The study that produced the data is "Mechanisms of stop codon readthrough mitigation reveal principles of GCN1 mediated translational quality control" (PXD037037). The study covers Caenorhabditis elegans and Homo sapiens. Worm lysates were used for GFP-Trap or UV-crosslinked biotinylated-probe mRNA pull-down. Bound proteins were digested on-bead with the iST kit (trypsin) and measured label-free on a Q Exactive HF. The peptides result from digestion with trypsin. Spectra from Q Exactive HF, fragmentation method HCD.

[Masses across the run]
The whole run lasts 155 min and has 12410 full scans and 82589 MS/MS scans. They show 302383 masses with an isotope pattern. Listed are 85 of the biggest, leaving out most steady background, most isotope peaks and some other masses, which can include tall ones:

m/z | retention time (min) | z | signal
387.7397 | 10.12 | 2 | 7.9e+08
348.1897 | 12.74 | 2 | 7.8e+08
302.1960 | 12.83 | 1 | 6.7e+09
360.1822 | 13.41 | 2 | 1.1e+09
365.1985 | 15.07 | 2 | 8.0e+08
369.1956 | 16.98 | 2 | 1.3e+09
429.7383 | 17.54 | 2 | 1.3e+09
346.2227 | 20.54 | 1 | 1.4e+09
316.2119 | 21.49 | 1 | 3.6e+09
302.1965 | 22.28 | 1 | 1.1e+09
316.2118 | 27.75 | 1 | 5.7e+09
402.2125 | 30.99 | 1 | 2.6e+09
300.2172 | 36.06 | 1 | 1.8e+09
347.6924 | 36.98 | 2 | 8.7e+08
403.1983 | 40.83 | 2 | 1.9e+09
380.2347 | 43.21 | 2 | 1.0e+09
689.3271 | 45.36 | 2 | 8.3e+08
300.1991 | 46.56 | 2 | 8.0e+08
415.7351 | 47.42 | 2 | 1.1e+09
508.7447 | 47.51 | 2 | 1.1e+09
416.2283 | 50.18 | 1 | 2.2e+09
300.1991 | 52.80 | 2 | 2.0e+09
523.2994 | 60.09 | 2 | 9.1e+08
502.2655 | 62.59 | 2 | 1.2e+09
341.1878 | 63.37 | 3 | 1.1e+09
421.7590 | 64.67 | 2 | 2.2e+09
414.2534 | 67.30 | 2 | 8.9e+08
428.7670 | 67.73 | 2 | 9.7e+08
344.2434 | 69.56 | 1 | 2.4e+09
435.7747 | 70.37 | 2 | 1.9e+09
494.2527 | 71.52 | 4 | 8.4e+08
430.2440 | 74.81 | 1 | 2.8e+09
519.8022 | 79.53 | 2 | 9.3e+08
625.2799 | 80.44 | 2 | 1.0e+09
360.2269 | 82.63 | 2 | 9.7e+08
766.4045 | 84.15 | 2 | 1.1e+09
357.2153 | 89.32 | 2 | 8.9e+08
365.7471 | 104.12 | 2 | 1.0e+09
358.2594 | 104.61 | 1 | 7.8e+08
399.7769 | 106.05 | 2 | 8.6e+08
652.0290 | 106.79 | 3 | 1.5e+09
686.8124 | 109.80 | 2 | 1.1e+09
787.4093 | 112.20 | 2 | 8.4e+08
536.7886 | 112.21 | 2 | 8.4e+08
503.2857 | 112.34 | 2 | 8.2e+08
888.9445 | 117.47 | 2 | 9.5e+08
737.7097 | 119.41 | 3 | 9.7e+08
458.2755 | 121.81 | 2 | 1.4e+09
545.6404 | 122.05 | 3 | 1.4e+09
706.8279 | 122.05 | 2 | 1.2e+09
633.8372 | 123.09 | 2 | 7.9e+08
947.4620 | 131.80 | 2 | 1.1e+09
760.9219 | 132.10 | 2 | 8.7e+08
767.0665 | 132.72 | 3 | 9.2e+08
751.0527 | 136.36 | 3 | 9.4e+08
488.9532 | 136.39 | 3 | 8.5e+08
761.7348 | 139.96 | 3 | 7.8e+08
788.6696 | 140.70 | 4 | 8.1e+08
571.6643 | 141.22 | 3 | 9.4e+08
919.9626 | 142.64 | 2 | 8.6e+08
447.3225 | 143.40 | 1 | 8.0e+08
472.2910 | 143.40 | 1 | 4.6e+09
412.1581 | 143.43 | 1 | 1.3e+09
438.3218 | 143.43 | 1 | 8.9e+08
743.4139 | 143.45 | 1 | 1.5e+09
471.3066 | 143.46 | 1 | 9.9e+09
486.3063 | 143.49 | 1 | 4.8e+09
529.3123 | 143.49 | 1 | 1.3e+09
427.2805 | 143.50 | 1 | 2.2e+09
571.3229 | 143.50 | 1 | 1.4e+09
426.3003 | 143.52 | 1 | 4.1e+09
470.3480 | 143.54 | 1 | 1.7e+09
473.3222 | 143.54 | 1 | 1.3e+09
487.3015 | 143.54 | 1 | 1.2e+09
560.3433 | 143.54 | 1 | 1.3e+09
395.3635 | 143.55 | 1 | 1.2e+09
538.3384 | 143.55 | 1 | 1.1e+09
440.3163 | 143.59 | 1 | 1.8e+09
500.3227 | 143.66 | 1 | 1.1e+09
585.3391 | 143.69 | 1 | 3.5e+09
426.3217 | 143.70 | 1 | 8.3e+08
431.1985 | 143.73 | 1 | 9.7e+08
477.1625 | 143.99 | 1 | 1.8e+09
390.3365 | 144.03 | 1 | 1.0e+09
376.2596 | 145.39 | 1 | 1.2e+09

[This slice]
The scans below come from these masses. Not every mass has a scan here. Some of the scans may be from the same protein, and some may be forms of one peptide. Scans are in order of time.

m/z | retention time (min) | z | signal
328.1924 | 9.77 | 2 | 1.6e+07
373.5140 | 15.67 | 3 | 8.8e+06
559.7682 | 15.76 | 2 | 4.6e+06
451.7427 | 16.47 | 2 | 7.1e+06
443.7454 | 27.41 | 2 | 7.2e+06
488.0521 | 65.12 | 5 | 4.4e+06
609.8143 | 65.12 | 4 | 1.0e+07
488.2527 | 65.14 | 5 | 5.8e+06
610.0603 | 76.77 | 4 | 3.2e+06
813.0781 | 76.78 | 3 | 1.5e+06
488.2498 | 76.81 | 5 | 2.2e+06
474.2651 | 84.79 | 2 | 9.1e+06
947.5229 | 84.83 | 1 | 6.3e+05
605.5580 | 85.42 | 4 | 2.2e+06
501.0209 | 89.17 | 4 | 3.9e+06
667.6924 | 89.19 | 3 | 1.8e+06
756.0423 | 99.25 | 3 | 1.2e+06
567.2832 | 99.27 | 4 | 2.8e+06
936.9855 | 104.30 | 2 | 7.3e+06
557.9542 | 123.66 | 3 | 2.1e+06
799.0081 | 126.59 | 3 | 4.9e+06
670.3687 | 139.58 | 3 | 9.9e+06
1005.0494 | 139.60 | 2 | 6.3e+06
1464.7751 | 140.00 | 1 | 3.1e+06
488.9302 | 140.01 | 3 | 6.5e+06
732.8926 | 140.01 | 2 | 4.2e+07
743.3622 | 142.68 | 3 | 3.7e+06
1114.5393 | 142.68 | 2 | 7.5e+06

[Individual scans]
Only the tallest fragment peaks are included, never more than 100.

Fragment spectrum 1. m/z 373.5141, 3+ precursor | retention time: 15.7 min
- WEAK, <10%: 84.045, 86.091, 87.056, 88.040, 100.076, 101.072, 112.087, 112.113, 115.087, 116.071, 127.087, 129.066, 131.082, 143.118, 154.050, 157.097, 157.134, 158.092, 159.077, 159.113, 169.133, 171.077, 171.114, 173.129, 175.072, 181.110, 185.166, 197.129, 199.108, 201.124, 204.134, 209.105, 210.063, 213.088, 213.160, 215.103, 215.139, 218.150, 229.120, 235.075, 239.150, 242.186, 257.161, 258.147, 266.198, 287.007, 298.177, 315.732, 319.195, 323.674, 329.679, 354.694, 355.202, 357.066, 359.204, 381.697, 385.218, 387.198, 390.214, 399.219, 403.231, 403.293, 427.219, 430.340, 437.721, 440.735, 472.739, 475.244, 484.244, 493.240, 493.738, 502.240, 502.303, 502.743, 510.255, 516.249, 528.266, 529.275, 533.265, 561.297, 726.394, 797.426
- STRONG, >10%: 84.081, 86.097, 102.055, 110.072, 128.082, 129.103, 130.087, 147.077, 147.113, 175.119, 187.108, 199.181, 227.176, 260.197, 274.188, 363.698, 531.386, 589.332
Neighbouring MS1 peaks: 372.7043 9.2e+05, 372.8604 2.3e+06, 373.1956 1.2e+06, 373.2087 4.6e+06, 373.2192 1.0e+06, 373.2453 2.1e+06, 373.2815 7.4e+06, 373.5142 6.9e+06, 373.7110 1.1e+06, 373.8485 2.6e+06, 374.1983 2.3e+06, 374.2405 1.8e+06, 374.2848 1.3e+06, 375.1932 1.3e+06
Proposed sequence: SSM[+15.9949]AHSVEVR - 99%
Matched peaks: imm. E-H2O at 84.045, imm. E at 102.055, imm. H at 110.072, imm. R-NH3 at 112.087, a2 at 147.077, y1-NH3 at 158.092, b2 at 175.072, y1 at 175.119, y2-NH3 at 257.161, y2 at 274.188, y6-H2O++ at 354.694, y6++ at 363.698, y3-H2O at 385.218, y7-H2O++ at 390.214, y7++ at 399.219, y3 at 403.231, y8-CH4SO++ at 440.735, y8++ at 472.739, y4 at 502.303, y9++ at 516.249, y5 at 589.332, y6 at 726.394, y7 at 797.426

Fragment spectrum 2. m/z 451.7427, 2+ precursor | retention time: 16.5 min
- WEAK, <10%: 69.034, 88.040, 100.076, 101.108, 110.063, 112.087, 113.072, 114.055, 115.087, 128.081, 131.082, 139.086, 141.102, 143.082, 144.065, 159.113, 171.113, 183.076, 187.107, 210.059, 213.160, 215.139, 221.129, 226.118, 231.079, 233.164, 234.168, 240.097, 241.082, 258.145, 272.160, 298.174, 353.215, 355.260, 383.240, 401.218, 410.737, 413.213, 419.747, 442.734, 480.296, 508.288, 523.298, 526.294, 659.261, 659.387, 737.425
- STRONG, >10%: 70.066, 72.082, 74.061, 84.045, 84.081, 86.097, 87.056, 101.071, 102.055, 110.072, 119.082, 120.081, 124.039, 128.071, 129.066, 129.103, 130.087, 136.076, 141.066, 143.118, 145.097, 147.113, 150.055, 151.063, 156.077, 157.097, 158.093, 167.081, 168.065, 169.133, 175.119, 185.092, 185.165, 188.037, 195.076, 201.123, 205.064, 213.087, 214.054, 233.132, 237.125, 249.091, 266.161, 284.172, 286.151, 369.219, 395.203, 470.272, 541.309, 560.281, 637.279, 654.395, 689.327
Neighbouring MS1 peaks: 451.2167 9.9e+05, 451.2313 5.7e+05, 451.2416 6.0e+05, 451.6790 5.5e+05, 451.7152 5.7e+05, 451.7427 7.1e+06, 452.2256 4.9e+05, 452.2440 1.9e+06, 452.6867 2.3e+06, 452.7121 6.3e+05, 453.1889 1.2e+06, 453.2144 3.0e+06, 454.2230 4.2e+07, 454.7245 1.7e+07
Proposed sequence: TM[+15.9949]IASVHK - 99%
Matched peaks: imm. V at 72.082, a1 at 74.061, imm. K-NH3 at 84.081, imm. L/I at 86.097, imm. K at 101.108, imm. H at 110.072, y1-H2O at 129.103, y1-NH3 at 130.087, y1 at 147.113, b2-CH4SO at 185.092, b2-H2O at 231.079, b2 at 249.091, internal ASV at 258.145, y2-H2O at 266.161, internal IAS at 272.160, y2 at 284.172, b3-CH4SO at 298.174, y7-CH4SO++ at 369.219, y3 at 383.240, internal ASVH at 395.203, y7++ at 401.218, parent-H2O++ at 442.734, y4 at 470.272, y5-H2O at 523.298, y5 at 541.309, y6 at 654.395, y7-CH4SO at 737.425

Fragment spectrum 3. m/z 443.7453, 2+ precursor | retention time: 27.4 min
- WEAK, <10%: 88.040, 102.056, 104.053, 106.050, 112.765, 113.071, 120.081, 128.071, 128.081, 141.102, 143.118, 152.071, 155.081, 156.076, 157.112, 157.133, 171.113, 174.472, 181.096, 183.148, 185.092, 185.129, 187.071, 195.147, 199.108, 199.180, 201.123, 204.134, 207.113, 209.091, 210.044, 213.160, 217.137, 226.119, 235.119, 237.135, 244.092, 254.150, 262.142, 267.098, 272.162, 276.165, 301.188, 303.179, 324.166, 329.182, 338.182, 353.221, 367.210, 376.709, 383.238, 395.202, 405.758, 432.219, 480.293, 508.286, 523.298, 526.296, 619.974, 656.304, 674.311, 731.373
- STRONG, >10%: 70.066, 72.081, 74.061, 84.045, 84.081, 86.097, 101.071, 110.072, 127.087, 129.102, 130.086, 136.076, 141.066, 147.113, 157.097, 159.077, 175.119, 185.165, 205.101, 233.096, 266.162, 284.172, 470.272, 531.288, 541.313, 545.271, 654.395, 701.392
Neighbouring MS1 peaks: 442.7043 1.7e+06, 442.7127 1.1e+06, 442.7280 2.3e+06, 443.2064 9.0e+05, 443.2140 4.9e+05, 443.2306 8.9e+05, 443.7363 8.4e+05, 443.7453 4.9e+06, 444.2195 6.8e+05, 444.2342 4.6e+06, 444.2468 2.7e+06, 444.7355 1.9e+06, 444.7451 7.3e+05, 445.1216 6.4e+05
Relative to scan 2, the neutral mass is about 15.99 Da lighter. The peaks in common include scan 2's y1, y2, y3, y4, y5 and y6. Shifted by that mass: that scan's b2 to 233.096.
Proposed sequence: TMIASVHK - 99%
Matched peaks: imm. V at 72.081, a1 at 74.061, imm. K-NH3 at 84.081, imm. L/I at 86.097, imm. M at 104.053, imm. H at 110.072, y1-H2O at 129.102, y1-NH3 at 130.086, y1 at 147.113, a2 at 205.101, b2 at 233.096, internal IAS-H2O at 254.150, y2-H2O at 266.162, internal IAS at 272.162, y2 at 284.172, internal SVH at 324.166, y3 at 383.238, internal ASVH at 395.202, y4 at 470.272, y5-H2O at 523.298, y5 at 541.313, y6 at 654.395
Likely co-fragmented peptide: GEGLVEQR (2+), giving y1 at 175.119, b2 at 187.071, b3 at 244.092, y2 at 303.179, y3 at 432.219, y4 at 531.288, y6 at 701.392

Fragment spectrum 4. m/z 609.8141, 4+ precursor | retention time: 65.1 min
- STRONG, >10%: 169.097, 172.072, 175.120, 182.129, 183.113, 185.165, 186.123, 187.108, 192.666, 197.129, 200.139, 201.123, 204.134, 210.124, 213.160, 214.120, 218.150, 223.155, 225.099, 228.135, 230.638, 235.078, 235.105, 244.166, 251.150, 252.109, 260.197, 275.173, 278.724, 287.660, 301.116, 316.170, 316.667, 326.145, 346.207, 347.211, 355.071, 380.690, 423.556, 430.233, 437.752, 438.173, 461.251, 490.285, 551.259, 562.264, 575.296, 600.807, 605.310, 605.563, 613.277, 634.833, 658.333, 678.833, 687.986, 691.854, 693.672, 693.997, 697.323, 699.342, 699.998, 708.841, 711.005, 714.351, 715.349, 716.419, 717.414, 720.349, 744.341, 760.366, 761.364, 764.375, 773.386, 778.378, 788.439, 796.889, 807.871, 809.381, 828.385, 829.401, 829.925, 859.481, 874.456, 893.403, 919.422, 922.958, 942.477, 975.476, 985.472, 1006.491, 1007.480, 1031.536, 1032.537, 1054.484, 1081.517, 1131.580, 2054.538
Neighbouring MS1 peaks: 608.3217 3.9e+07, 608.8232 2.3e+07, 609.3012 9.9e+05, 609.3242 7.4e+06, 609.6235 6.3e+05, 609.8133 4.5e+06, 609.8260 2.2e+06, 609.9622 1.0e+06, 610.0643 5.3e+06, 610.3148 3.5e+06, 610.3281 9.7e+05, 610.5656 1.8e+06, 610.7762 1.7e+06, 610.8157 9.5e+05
Proposed sequence: QVIHNGEIYNHQELRDTELK - 99%
Matched peaks: a2 at 200.139, b2-H2O at 210.124, b2 at 228.135, b4-H2O++ at 230.638, y2 at 260.197, b5-H2O++ at 287.660, b6-H2O++ at 316.170, b7-H2O++ at 380.690, y10+++ at 423.556, y7++ at 437.752, internal HNGE at 438.173, b4-NH3 at 461.251, y4 at 490.285, b5-NH3 at 575.296, y5 at 605.310, parent-NH3++++ at 605.563, y10++ at 634.833, y11++ at 691.854, y17+++ at 699.342, b12-NH3++ at 708.841, b7-H2O at 760.366, b7-NH3 at 761.364, y12-H2O++ at 764.375, y12++ at 773.386, b7 at 778.378, b14-H2O++ at 829.401, y13++ at 829.925, y15++ at 922.958, y9 at 1131.580

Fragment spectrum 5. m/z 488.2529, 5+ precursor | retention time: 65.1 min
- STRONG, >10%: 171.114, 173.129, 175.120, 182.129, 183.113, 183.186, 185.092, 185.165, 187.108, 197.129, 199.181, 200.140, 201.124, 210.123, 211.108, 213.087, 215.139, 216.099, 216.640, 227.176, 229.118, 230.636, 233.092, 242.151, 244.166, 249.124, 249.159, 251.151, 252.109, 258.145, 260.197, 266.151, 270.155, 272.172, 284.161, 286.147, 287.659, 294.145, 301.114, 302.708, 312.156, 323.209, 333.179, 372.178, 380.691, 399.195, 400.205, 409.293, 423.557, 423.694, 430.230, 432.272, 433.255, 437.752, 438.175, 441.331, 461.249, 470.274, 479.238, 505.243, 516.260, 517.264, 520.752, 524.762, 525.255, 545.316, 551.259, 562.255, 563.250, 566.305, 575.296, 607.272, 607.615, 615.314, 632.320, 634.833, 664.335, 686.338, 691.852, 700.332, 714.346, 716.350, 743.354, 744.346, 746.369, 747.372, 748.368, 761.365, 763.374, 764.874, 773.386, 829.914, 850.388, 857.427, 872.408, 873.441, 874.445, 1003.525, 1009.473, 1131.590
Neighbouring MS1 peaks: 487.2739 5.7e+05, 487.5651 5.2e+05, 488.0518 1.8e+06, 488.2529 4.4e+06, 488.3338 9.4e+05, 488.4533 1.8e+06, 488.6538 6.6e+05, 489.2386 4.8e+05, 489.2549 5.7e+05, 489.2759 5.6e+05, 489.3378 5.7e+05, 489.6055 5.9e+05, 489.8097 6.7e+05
Proposed sequence: QVIHNGEIYNHQELRDTELK via the M+1 peak - 90%
Matched peaks: a2 at 200.140, b2-H2O at 210.123, b2-NH3 at 211.108, b4-H2O++ at 230.636, y2 at 260.197, b5-H2O++ at 287.659, internal NGE at 301.114, b3-H2O at 323.209, b7-H2O++ at 380.691, y10+++ at 423.557, y7++ at 437.752, internal HNGE at 438.175, b4-NH3 at 461.249, y9++ at 566.305, b5-NH3 at 575.296, b6-NH3 at 632.320, y10++ at 634.833, y11++ at 691.852, b7-NH3 at 761.365, y12-NH3++ at 764.874, y12++ at 773.386, y13++ at 829.914, b8-H2O at 873.441, b8-NH3 at 874.445, y8 at 1003.525, y9 at 1131.590

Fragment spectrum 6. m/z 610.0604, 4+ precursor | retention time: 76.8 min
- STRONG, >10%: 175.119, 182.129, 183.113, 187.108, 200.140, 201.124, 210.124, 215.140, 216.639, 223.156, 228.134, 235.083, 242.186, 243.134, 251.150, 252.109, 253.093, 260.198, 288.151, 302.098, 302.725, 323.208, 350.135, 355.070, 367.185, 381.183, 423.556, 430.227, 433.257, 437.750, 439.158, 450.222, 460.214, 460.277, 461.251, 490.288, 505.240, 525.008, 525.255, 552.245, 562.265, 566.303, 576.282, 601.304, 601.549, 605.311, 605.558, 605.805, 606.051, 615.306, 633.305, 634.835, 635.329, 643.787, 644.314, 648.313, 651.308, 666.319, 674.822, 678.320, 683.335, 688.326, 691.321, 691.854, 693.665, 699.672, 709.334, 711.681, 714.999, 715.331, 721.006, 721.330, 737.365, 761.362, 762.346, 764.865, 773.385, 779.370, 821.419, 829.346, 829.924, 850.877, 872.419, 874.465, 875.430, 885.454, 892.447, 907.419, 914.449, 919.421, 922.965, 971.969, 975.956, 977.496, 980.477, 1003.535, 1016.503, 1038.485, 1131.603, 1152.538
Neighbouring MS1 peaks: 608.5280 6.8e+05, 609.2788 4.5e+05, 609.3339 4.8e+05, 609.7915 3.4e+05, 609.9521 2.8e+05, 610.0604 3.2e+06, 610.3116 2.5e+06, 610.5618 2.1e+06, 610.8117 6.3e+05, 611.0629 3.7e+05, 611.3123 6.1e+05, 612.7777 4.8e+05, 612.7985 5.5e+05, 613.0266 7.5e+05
Relative to scan 4, the neutral mass is about 0.99 Da heavier. Shared peaks include scan 4's y7++, y9, y10++, y10+++, y11++, y12++, y13++ and y15++. Shifted by that mass, divided by the ion's charge: scan 4's b7 to 779.370, y17+++ to 699.672.
Proposed sequence: QVIHN[+0.9840]GEIYNHQELRDTELK - 98%
Matched peaks: a2 at 200.140, b2-H2O at 210.124, internal EI-CO at 215.140, internal IH-CO at 223.156, b2 at 228.134, y2-H2O at 242.186, internal EI at 243.134, internal IH at 251.150, internal NH at 252.109, internal HN[+0.9840] at 253.093, y2 at 260.198, b5-H2O++ at 288.151, internal N[+0.9840]GE at 302.098, b3-H2O at 323.208, b7-H2O++ at 381.183, y10+++ at 423.556, y7++ at 437.750, internal HN[+0.9840]GE at 439.158, b4-NH3 at 461.251, y4 at 490.288, y17++++ at 525.008, y17++++ iso1 at 525.255, y9++ at 566.303, b5-NH3 at 576.282, y5 at 605.311, parent-H2O++++ at 605.558, parent-NH3++++ at 605.805, parent-NH3++++ iso1 at 606.051, b6-NH3 at 633.305, y10++ at 634.835, y11-NH3++ at 683.335, y11++ at 691.854, y17+++ at 699.672, b12-NH3++ at 709.334, y18+++ at 737.365, b7-H2O at 761.362, b7-NH3 at 762.346, y12-NH3++ at 764.865, y12++ at 773.385, b7 at 779.370, y13-NH3++ at 821.419, y13++ at 829.924, b8-NH3 at 875.430, y14-H2O++ at 885.454, b8 at 892.447, y15-NH3++ at 914.449, y15++ at 922.965, y16-NH3++ at 971.969, y16++ at 980.477, y8 at 1003.535, b9-NH3 at 1038.485, y9 at 1131.603, b10-NH3 at 1152.538

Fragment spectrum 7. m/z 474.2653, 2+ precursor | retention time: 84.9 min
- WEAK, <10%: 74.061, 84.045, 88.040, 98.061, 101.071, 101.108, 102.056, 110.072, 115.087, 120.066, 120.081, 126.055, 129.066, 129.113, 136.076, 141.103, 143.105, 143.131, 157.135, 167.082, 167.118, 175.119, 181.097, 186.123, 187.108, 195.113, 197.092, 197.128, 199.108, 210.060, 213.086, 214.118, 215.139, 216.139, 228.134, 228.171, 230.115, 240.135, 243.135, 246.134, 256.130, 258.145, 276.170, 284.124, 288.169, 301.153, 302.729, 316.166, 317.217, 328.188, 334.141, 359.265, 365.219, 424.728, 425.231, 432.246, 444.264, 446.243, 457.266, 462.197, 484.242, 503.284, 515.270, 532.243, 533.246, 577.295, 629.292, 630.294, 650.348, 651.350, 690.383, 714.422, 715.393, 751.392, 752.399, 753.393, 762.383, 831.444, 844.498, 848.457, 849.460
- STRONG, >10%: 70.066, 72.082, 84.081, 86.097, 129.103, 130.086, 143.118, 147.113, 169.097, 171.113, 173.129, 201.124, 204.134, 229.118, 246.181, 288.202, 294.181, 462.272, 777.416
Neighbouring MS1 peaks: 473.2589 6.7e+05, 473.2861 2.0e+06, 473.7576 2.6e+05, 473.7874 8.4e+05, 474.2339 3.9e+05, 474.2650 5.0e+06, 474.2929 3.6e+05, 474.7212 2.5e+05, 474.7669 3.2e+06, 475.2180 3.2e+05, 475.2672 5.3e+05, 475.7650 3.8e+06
Proposed sequence: AVSLDPAFK - 99%
Matched peaks: imm. P at 70.066, imm. V at 72.082, imm. K-NH3 at 84.081, imm. L/I at 86.097, imm. D at 88.040, imm. K at 101.108, imm. F at 120.081, y1-H2O at 129.103, y1-NH3 at 130.086, internal PA-CO at 141.103, a2 at 143.118, y1 at 147.113, internal PA at 169.097, b2 at 171.113, internal SL-CO at 173.129, internal VS at 187.108, internal SL at 201.124, internal DP at 213.086, internal LD at 229.118, b3-H2O at 240.135, b3 at 258.145, y2-H2O at 276.170, internal DPA at 284.124, y2 at 294.181, internal PAF at 316.166, y3 at 365.219, y4-H2O at 444.264, y4 at 462.272, y5 at 577.295, y6 at 690.383, y7 at 777.416

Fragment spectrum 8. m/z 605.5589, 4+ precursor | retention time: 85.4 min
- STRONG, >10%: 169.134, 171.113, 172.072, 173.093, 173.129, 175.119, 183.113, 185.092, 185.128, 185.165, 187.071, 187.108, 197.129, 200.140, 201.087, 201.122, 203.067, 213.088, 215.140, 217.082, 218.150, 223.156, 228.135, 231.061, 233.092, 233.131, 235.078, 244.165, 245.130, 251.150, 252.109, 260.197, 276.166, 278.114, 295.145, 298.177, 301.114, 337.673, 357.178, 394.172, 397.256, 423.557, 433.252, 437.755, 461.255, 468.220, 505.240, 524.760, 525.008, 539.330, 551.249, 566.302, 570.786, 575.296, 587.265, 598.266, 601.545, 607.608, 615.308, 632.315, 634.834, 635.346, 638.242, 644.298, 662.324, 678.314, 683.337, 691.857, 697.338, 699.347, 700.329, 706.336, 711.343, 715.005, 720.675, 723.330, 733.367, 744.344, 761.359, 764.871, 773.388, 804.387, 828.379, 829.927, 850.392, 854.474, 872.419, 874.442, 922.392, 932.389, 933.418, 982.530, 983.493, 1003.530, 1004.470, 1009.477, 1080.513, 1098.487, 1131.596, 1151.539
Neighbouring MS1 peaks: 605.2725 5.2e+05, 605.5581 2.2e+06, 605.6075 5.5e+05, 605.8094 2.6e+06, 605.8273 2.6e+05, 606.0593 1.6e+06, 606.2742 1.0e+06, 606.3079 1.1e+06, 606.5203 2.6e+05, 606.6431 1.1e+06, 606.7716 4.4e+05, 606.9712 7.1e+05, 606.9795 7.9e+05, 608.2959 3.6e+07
Compared with scan 4, this peptide measures about 17.02 Da lighter. Recurring here: scan 4's y7++, y9, y10++, y10+++, y11++, y12++, y13++ and y17+++. Shifted by that mass: that scan's b7 to 761.359.
Proposed sequence: [-17.0265]-QVIHNGEIYNHQELRDTELK - 99%
Matched peaks: a2 at 183.113, y2 at 260.197, internal NGE at 301.114, y10+++ at 423.557, y7++ at 437.755, b4 at 461.255, y17++++ at 524.760, y17++++ iso1 at 525.008, y9++ at 566.302, b5 at 575.296, b6 at 632.315, y10++ at 634.834, y11-NH3++ at 683.337, y11++ at 691.857, y17+++ at 699.347, b12-NH3++ at 700.329, b18+++ at 720.675, a7 at 733.367, b7-NH3 at 744.344, b7 at 761.359, y12-NH3++ at 764.871, y12++ at 773.388, y13++ at 829.927, b8 at 874.442, y8 at 1003.530, b18++ at 1080.513, y9 at 1131.596, b10 at 1151.539

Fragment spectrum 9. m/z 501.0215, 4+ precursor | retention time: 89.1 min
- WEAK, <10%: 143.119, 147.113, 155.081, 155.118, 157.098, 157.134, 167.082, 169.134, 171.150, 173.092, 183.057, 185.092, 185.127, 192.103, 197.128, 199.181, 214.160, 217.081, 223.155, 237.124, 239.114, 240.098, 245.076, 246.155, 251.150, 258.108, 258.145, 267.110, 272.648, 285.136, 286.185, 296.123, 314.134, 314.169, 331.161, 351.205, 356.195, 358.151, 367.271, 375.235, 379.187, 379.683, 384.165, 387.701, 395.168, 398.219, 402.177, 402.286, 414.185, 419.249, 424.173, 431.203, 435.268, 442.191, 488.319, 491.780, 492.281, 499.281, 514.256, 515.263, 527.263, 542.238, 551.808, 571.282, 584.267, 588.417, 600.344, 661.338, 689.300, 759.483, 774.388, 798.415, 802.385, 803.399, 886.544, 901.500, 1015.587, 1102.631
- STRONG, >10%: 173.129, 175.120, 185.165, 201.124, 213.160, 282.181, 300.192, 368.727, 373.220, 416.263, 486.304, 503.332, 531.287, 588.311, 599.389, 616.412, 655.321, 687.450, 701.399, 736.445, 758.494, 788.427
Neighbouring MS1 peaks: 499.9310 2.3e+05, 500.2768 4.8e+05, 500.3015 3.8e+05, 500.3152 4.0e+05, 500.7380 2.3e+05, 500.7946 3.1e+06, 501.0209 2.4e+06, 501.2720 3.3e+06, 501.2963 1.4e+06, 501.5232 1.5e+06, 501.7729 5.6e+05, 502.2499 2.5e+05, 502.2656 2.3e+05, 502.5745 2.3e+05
Proposed sequence: IFHEQFPSEQAALTVRK - 99%
Matched peaks: y1 at 147.113, y2-NH3 at 286.185, internal PSE-H2O at 296.123, y5-NH3++ at 300.192, internal PSE at 314.134, internal HEQ at 395.168, b3 at 398.219, y3 at 402.286, y8-NH3++ at 435.268, internal PSEQ at 442.191, y4-NH3 at 486.304, y13+++ at 492.281, y4 at 503.332, b4 at 527.263, internal FHEQ at 542.238, y10++ at 551.808, internal PSEQAA at 584.267, y5-NH3 at 599.389, y11++ at 600.344, y5 at 616.412, b5 at 655.321, y6 at 687.450, y7 at 758.494, b6 at 802.385, y8 at 886.544, y9 at 1015.587, y10 at 1102.631
Likely co-fragmented peptide: VLSIGDGIAR (2+), giving y1 at 175.120, b2 at 213.160, y2 at 246.155, y4 at 416.263, y5 at 531.287, y6 at 588.311, y7 at 701.399, y8 at 788.427

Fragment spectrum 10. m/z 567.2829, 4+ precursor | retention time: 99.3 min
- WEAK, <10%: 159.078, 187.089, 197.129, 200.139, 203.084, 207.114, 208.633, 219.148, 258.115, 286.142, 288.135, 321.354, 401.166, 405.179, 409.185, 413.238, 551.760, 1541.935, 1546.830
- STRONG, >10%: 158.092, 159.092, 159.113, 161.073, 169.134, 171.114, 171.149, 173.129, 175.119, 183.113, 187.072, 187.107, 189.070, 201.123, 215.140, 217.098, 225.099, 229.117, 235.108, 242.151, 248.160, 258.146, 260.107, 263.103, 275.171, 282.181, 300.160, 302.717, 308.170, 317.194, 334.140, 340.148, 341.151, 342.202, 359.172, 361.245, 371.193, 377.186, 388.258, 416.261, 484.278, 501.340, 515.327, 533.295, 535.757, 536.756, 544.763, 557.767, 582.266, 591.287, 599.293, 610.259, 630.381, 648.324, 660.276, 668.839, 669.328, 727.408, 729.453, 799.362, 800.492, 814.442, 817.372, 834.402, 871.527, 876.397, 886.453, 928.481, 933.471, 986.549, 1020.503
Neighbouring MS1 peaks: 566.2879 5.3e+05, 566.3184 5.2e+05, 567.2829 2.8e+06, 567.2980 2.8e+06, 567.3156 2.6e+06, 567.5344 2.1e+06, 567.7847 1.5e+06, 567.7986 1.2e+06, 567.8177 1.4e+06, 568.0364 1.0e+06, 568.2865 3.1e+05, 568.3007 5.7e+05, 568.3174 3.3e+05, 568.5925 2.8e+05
Proposed sequence: GMAVHSFSIGVDHNSPDVVAAR - 99%
Matched peaks: y1-NH3 at 158.092, a2 at 161.073, y1 at 175.119, b2 at 189.070, y4++ at 208.633, b3 at 260.107, y3 at 317.194, b4 at 359.172, b8++ at 409.185, y4 at 416.261, y5 at 515.327, y11-NH3++ at 582.266, y13++ at 668.839, y7 at 727.408, b8-H2O at 799.362, y8 at 814.442, b8 at 817.372, b17++ at 876.397, y9 at 928.481
Likely co-fragmented peptide: FDAAVEIIQK (2+), giving b2 at 263.103, y2 at 275.171, b3 at 334.140, y3 at 388.258, b4 at 405.179, y4 at 501.340, y5 at 630.381, y6 at 729.453, y7 at 800.492, y8 at 871.527, y9 at 986.549

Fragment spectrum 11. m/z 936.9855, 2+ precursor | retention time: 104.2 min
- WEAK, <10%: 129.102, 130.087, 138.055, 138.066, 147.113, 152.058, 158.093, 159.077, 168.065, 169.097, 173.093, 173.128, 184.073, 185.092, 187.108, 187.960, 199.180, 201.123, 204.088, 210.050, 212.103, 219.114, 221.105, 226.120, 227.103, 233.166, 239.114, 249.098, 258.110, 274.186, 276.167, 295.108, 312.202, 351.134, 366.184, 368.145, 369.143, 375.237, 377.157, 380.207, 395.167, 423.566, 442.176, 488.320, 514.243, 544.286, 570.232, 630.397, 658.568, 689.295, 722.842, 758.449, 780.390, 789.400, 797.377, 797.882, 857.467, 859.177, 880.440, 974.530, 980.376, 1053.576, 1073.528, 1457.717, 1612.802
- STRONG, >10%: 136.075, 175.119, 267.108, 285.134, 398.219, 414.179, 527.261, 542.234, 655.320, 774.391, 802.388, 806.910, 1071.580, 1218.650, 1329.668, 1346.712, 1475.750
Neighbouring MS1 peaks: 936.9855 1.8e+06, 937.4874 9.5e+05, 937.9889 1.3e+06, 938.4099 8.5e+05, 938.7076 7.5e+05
Relative to scan 9, the neutral mass is about 128.10 Da lighter. Recurring here: that scan's b3, b4, b5 and b6. Moved by the same mass: scan 9's y3 to 274.186 (y2 here), y4 to 375.237 (y3 here), y5 to 488.320 (y4 here), y7 to 630.397 (y6 here), y8 to 758.449 (y7 here).
Proposed sequence: IFHEQFPSEQAALTVR - 99%
Matched peaks: y1-NH3 at 158.093, internal TV-CO at 173.128, y1 at 175.119, internal PS at 185.092, internal TV at 201.123, a2 at 233.166, internal HE-CO at 239.114, internal HE-H2O at 249.098, internal EQ at 258.110, internal HE at 267.108, y2 at 274.186, internal FH at 285.134, y3 at 375.237, internal HEQ-H2O at 377.157, b3-H2O at 380.207, internal HEQ at 395.167, b3 at 398.219, internal FHE at 414.179, y4 at 488.320, b4 at 527.261, internal FHEQ at 542.234, y6 at 630.397, b5 at 655.320, y7 at 758.449, a6 at 774.391, b6 at 802.388, y14++ at 806.910, y15++ at 880.440, y9 at 974.530, y10-H2O at 1053.576, y10 at 1071.580, y11 at 1218.650, y12-NH3 at 1329.668, y12 at 1346.712, y13 at 1475.750, y14 at 1612.802

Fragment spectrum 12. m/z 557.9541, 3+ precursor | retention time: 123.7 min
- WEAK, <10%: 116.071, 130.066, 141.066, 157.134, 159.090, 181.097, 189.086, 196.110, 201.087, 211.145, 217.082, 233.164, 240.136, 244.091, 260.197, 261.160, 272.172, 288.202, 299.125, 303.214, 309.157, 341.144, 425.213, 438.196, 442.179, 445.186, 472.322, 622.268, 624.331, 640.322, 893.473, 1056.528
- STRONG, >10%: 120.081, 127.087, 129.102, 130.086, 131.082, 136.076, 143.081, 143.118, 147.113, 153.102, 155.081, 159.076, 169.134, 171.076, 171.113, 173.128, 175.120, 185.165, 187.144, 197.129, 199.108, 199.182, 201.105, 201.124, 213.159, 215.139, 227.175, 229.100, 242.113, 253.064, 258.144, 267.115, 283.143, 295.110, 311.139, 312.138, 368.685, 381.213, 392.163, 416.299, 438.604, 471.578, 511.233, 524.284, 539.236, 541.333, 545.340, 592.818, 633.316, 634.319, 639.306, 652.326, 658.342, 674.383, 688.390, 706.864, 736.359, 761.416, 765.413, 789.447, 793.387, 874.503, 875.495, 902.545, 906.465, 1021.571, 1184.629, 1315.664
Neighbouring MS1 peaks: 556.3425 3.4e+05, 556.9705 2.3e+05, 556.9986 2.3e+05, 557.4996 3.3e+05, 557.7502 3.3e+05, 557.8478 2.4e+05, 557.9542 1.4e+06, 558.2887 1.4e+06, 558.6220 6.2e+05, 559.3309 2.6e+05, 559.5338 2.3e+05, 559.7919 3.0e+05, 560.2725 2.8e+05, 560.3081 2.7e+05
Proposed sequence: ASTPMYFLSEEIRK - 99%
Matched peaks: imm. F at 120.081, y1-H2O at 129.102, y1-NH3 at 130.086, a2 at 131.082, imm. Y at 136.076, b2-H2O at 141.066, y1 at 147.113, b2 at 159.076, b3-H2O at 242.113, y2 at 303.214, y6++ at 381.213, internal PMY at 392.163, y3 at 416.299, internal MYF at 442.179, y11+++ at 471.578, internal PMYF at 539.236, y4 at 545.340, y9++ at 592.818, y10++ at 658.342, y5 at 674.383, y11++ at 706.864, y6 at 761.416, y7 at 874.503, y8 at 1021.571, y9 at 1184.629, y10 at 1315.664

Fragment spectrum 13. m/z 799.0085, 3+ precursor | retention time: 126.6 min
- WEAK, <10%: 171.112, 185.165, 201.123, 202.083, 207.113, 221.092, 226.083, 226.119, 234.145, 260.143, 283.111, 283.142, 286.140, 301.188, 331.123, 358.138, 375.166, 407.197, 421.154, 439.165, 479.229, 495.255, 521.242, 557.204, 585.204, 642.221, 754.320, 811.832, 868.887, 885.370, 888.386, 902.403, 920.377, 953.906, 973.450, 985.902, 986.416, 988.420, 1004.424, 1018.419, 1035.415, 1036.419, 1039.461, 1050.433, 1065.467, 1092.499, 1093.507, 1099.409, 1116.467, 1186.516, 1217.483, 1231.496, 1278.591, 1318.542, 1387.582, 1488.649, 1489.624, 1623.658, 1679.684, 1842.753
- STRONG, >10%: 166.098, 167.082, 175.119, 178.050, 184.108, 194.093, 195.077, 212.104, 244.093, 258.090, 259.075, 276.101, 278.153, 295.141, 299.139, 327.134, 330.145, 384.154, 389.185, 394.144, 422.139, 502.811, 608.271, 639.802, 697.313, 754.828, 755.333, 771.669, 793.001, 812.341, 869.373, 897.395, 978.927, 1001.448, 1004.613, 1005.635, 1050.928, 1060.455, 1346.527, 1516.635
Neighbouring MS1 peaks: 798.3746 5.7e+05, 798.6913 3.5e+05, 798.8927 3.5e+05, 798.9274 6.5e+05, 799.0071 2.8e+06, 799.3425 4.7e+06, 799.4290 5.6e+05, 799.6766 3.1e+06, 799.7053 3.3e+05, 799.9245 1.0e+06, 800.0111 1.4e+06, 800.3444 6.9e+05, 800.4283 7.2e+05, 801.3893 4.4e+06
Proposed sequence: QM[+15.9949]YYGIDDDGRYFFSNEMK - 99%
Matched peaks: internal GI at 171.112, internal SN at 202.083, b2-CH4SO at 212.104, internal YG at 221.092, internal NE-H2O at 226.083, internal NE at 244.093, b2-H2O at 258.090, b2-NH3 at 259.075, y2-H2O at 260.143, b2 at 276.101, y2 at 278.153, internal GID at 286.140, internal YY-CO at 299.139, internal YY at 327.134, internal SNE at 331.123, b3-CH4SO at 375.166, internal YYG at 384.154, y3-H2O at 389.185, y3 at 407.197, b3-H2O at 421.154, b3-NH3 at 422.139, b3 at 439.165, y4 at 521.242, b4-NH3 at 585.204, y5 at 608.271, y10++ at 639.802, b5-NH3 at 642.221, y11++ at 697.313, b6-H2O at 754.320, y12++ at 754.828, y6 at 755.333, parent-H2O+++ at 793.001, b13-H2O++ at 811.832, y13++ at 812.341, y14++ at 868.887, y7-NH3 at 885.370, y15-H2O++ at 888.386, y15++ at 897.395, y7 at 902.403, y16++ at 978.927, b16-H2O++ at 985.902, b17-H2O++ at 1050.433, b17-NH3++ at 1050.928, y17++ at 1060.455, y8 at 1065.467, b9-H2O at 1099.409, y10 at 1278.591, y13 at 1623.658

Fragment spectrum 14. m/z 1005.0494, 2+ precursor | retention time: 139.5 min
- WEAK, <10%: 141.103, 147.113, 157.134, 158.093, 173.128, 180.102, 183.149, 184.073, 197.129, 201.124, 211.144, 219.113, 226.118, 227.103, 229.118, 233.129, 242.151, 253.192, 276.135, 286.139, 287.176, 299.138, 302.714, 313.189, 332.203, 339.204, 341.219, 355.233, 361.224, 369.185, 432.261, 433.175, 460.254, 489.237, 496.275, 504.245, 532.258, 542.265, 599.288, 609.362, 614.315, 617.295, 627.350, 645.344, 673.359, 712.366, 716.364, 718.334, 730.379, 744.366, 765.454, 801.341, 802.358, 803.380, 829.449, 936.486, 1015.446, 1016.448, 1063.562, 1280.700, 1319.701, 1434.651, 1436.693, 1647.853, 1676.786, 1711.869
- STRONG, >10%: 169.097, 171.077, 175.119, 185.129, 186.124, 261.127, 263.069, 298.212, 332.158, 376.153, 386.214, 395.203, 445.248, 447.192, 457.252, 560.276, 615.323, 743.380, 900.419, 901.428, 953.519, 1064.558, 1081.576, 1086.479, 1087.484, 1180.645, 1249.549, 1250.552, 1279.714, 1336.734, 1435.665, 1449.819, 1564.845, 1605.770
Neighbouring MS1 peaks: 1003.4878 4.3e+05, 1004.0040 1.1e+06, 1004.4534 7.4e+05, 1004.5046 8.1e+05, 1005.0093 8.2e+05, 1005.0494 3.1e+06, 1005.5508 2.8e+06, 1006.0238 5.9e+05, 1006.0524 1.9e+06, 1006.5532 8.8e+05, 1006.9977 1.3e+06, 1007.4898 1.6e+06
Proposed sequence: LAIM[+15.9949]DLGVVQPLQGTAPNR - 99%
Matched peaks: internal AP-CO at 141.103, a2 at 157.134, y1-NH3 at 158.093, internal AP at 169.097, y1 at 175.119, internal PL-CO at 183.149, b2 at 185.129, internal DL-CO at 201.124, internal PL at 211.144, internal QP at 226.118, internal DL at 229.118, internal LQ at 242.151, internal IM[+15.9949] at 261.127, internal M[+15.9949]D at 263.069, internal DLG at 286.139, b3 at 298.212, internal QPL at 339.204, y3-NH3 at 369.185, internal IM[+15.9949]D at 376.153, y3 at 386.214, internal M[+15.9949]DLG at 433.175, b4 at 445.248, internal AIM[+15.9949]D at 447.192, y4 at 457.252, internal IM[+15.9949]DL at 489.237, b5-CH4SO at 496.275, b5-H2O at 542.265, b5 at 560.276, b6-CH4SO at 609.362, y6 at 615.323, b6 at 673.359, b7-H2O at 712.366, b7 at 730.379, y7 at 743.380, b8-CH4SO at 765.454, b8 at 829.449, y9-NH3 at 936.486, y9 at 953.519, y10-H2O at 1063.562, y10-NH3 at 1064.558, y10 at 1081.576, y11 at 1180.645, y12 at 1279.714, y13-NH3 at 1319.701, y13 at 1336.734, y14 at 1449.819, y15 at 1564.845, y16 at 1711.869

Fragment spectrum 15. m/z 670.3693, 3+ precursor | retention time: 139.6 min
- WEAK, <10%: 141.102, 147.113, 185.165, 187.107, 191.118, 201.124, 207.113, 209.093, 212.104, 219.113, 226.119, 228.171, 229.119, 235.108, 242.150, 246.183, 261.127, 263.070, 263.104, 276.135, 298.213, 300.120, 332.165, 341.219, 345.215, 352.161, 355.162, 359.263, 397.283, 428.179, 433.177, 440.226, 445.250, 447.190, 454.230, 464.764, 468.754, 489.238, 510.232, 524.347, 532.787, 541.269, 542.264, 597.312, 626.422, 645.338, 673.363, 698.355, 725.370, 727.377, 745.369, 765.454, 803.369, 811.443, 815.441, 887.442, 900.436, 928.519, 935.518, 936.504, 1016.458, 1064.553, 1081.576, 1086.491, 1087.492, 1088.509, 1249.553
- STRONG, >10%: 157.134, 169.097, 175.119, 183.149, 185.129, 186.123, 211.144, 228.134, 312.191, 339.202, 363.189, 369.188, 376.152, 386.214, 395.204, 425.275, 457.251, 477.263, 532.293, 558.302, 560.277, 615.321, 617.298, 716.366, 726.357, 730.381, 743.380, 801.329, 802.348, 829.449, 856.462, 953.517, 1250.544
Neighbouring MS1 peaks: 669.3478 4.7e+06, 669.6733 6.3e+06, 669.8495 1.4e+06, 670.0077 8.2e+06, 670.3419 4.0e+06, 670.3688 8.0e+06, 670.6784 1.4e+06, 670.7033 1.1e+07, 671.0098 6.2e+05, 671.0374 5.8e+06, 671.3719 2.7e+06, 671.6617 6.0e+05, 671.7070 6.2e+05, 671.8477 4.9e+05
Same neutral mass as scan 14, in a different charge state and at about the same time. Shared peaks include that scan's b8, y1, y3, y4, y6, y7, y9 and y10.
Proposed sequence: LAIM[+15.9949]DLGVVQPLQGTAPNR - 99%
Matched peaks: internal AP-CO at 141.102, a2 at 157.134, internal AP at 169.097, y1 at 175.119, internal PL-CO at 183.149, b2 at 185.129, internal DL-CO at 201.124, internal PL at 211.144, internal PN at 212.104, internal QP at 226.119, internal VQ at 228.134, internal DL at 229.119, internal LQ at 242.150, internal IM[+15.9949] at 261.127, internal M[+15.9949]D at 263.070, b3 at 298.213, internal AIM[+15.9949] at 332.165, internal QPL at 339.202, y7-H2O++ at 363.189, y3-NH3 at 369.188, internal IM[+15.9949]D at 376.152, y3 at 386.214, internal M[+15.9949]DLG at 433.177, y4-NH3 at 440.226, b4 at 445.250, internal AIM[+15.9949]D at 447.190, y4 at 457.251, y9++ at 477.263, internal IM[+15.9949]DL at 489.238, y5-NH3 at 541.269, b5-H2O at 542.264, y5 at 558.302, b5 at 560.277, y6-H2O at 597.312, y6 at 615.321, b6 at 673.363, y7-H2O at 725.370, y7-NH3 at 726.357, b7 at 730.381, y7 at 743.380, b8-CH4SO at 765.454, b8-H2O at 811.443, b8 at 829.449, y8 at 856.462, b9 at 928.519, y9 at 953.517, y10-NH3 at 1064.553, y10 at 1081.576

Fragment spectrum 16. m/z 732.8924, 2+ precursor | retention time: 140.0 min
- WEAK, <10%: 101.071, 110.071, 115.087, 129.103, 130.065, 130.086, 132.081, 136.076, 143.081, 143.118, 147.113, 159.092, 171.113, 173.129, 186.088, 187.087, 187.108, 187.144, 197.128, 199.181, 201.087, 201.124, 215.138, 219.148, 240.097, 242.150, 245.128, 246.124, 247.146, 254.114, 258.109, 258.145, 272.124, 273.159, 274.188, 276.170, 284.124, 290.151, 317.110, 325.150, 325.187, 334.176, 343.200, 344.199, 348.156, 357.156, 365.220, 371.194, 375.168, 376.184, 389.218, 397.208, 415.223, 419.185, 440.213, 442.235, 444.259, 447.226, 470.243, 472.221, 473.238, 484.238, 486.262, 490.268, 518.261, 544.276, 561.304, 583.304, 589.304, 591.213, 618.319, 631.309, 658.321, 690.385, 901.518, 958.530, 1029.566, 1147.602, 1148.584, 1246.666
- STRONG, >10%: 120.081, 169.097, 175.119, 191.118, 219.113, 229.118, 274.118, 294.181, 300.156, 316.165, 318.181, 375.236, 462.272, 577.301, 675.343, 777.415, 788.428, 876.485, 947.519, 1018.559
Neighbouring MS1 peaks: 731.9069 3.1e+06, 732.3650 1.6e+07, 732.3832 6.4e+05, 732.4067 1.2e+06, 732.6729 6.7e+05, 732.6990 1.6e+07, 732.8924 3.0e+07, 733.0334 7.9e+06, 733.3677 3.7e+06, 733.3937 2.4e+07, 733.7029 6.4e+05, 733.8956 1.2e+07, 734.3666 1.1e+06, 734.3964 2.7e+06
Relative to scan 7, the neutral mass is about 517.25 Da heavier. Shared peaks include that scan's y1, y2, y3, y4, y5, y6 and y7.
Proposed sequence: AFVEAAVSLDPAFK - 99%
Matched peaks: internal AA-CO at 115.087, imm. F at 120.081, y1-H2O at 129.103, y1-NH3 at 130.086, internal AA at 143.081, internal AV-CO at 143.118, y1 at 147.113, internal PA at 169.097, internal AV at 171.113, internal SL-CO at 173.129, internal VS at 187.108, a2 at 191.118, internal EA at 201.087, internal SL at 201.124, b2 at 219.113, internal FV-CO at 219.148, internal VE at 229.118, internal AAV at 242.150, internal FV at 247.146, internal EAA-H2O at 254.114, internal AVS at 258.145, internal EAA at 272.124, y2-H2O at 276.170, internal DPA at 284.124, y2 at 294.181, internal VEA at 300.156, internal PAF at 316.165, b3 at 318.181, y3 at 365.220, internal VEAA at 371.194, internal FVE at 376.184, internal LDPA at 397.208, y4-H2O at 444.259, b4 at 447.226, y4 at 462.272, a5 at 490.268, b5 at 518.261, a6 at 561.304, y5 at 577.301, b6 at 589.304, y6 at 690.385, y7 at 777.415, y8 at 876.485, y9 at 947.519, y10 at 1018.559, y11 at 1147.602, y12 at 1246.666
Likely co-fragmented peptide: SWTIQYGSGDAAGILGQDTVR (3+), giving y1 at 175.119, b2 at 274.118, y2 at 274.188, b3 at 375.168, y3 at 375.236, y5 at 618.319, y6 at 675.343, y7 at 788.428, y9 at 958.530, y10 at 1029.566

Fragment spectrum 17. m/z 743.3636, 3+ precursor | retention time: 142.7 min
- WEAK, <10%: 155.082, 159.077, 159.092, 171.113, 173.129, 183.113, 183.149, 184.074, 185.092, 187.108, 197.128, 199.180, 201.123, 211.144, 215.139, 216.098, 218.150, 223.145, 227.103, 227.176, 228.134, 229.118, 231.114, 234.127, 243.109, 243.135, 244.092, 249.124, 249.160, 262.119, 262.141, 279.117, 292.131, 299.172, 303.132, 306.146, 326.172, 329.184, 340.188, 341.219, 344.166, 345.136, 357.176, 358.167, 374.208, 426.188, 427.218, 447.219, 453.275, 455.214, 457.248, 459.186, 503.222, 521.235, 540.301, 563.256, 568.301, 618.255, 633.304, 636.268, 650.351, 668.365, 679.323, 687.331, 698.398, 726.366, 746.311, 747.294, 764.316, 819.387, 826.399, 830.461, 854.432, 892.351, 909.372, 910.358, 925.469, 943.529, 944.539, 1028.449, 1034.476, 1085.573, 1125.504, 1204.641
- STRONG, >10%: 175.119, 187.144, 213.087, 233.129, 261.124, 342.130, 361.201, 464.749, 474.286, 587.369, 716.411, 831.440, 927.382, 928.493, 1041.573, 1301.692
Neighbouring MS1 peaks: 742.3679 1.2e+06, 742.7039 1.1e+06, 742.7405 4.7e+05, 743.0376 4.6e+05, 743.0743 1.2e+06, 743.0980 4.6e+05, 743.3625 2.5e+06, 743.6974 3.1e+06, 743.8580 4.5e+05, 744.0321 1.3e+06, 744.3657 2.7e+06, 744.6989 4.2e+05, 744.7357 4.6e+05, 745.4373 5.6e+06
Proposed sequence: SAFNTDQYPYLPDEILWR - 99%
Matched peaks: b2 at 159.077, imm. W at 159.092, y1 at 175.119, internal LP-CO at 183.149, internal PD-CO at 185.092, internal IL-CO at 199.180, internal LP at 211.144, internal PD at 213.087, internal EI-CO at 215.139, internal NT at 216.098, internal IL at 227.176, internal YP-CO at 233.129, internal FN-CO at 234.127, internal EI at 243.135, internal DQ at 244.092, internal YP at 261.124, internal FN at 262.119, internal QY at 292.131, b3 at 306.146, internal LPD at 326.172, internal PDE at 342.130, y2 at 361.201, internal PYL at 374.208, internal LPDE at 455.214, internal NTDQ at 459.186, y7++ at 464.749, y3 at 474.286, b5-H2O at 503.222, b5 at 521.235, internal PDEIL at 568.301, y4 at 587.369, b6-H2O at 618.255, b6 at 636.268, y5-H2O at 698.398, y5 at 716.411, b7-H2O at 746.311, b7-NH3 at 747.294, b7 at 764.316, y6 at 831.440, y13++ at 854.432, b8-H2O at 909.372, b8-NH3 at 910.358, b8 at 927.382, y7 at 928.493, y8 at 1041.573, y9 at 1204.641, y10 at 1301.692

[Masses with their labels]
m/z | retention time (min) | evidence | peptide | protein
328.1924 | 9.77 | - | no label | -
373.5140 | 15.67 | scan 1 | SSM[+15.9949]AHSVEVR | asns-2
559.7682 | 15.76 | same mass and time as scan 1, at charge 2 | SSM[+15.9949]AHSVEVR | asns-2
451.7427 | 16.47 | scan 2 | TM[+15.9949]IASVHK | asns-2
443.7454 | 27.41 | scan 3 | TMIASVHK | asns-2
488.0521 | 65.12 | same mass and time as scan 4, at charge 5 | QVIHNGEIYNHQELRDTELK | asns-2
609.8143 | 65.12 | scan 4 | QVIHNGEIYNHQELRDTELK | asns-2
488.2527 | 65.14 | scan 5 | QVIHNGEIYNHQELRDTELK via the M+1 peak | asns-2
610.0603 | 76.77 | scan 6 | QVIHN[+0.9840]GEIYNHQELRDTELK | asns-2
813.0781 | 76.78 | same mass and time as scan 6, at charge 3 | QVIHN[+0.9840]GEIYNHQELRDTELK | asns-2
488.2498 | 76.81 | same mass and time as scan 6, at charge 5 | QVIHN[+0.9840]GEIYNHQELRDTELK | asns-2
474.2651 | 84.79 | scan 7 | AVSLDPAFK | asns-2
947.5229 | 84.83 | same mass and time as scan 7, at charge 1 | AVSLDPAFK | asns-2
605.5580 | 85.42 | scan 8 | [-17.0265]-QVIHNGEIYNHQELRDTELK | asns-2
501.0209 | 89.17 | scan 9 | IFHEQFPSEQAALTVRK | asns-2
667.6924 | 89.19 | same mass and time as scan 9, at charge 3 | IFHEQFPSEQAALTVRK | asns-2
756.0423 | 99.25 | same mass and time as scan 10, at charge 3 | GMAVHSFSIGVDHNSPDVVAAR | asns-2
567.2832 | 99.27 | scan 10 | GMAVHSFSIGVDHNSPDVVAAR | asns-2
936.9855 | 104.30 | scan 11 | IFHEQFPSEQAALTVR | asns-2
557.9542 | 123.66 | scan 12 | ASTPMYFLSEEIRK | asns-2
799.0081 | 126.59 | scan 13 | QM[+15.9949]YYGIDDDGRYFFSNEMK | asns-2
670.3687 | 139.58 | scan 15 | LAIM[+15.9949]DLGVVQPLQGTAPNR | asns-2
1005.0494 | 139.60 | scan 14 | LAIM[+15.9949]DLGVVQPLQGTAPNR | asns-2
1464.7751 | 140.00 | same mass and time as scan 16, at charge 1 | AFVEAAVSLDPAFK | asns-2
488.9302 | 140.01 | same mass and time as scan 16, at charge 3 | AFVEAAVSLDPAFK | asns-2
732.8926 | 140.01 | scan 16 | AFVEAAVSLDPAFK | asns-2
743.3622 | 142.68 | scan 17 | SAFNTDQYPYLPDEILWR | asns-2
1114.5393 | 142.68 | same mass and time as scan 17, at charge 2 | SAFNTDQYPYLPDEILWR | asns-2

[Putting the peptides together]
- Scans 1, 2, 3, 4, 5, 6, 7, 8, 9, 10, 11, 12, 13, 14, 15, 16 and 17: 12 peptides of Asparagine synthetase [glutamine-hydrolyzing] (asns-2, Q21463). These scans cover residues 55-93, 147-165, 217-224, 257-278, 319-332, 385-394, 401-414, 432-449 and 502-518 of its 567 residues.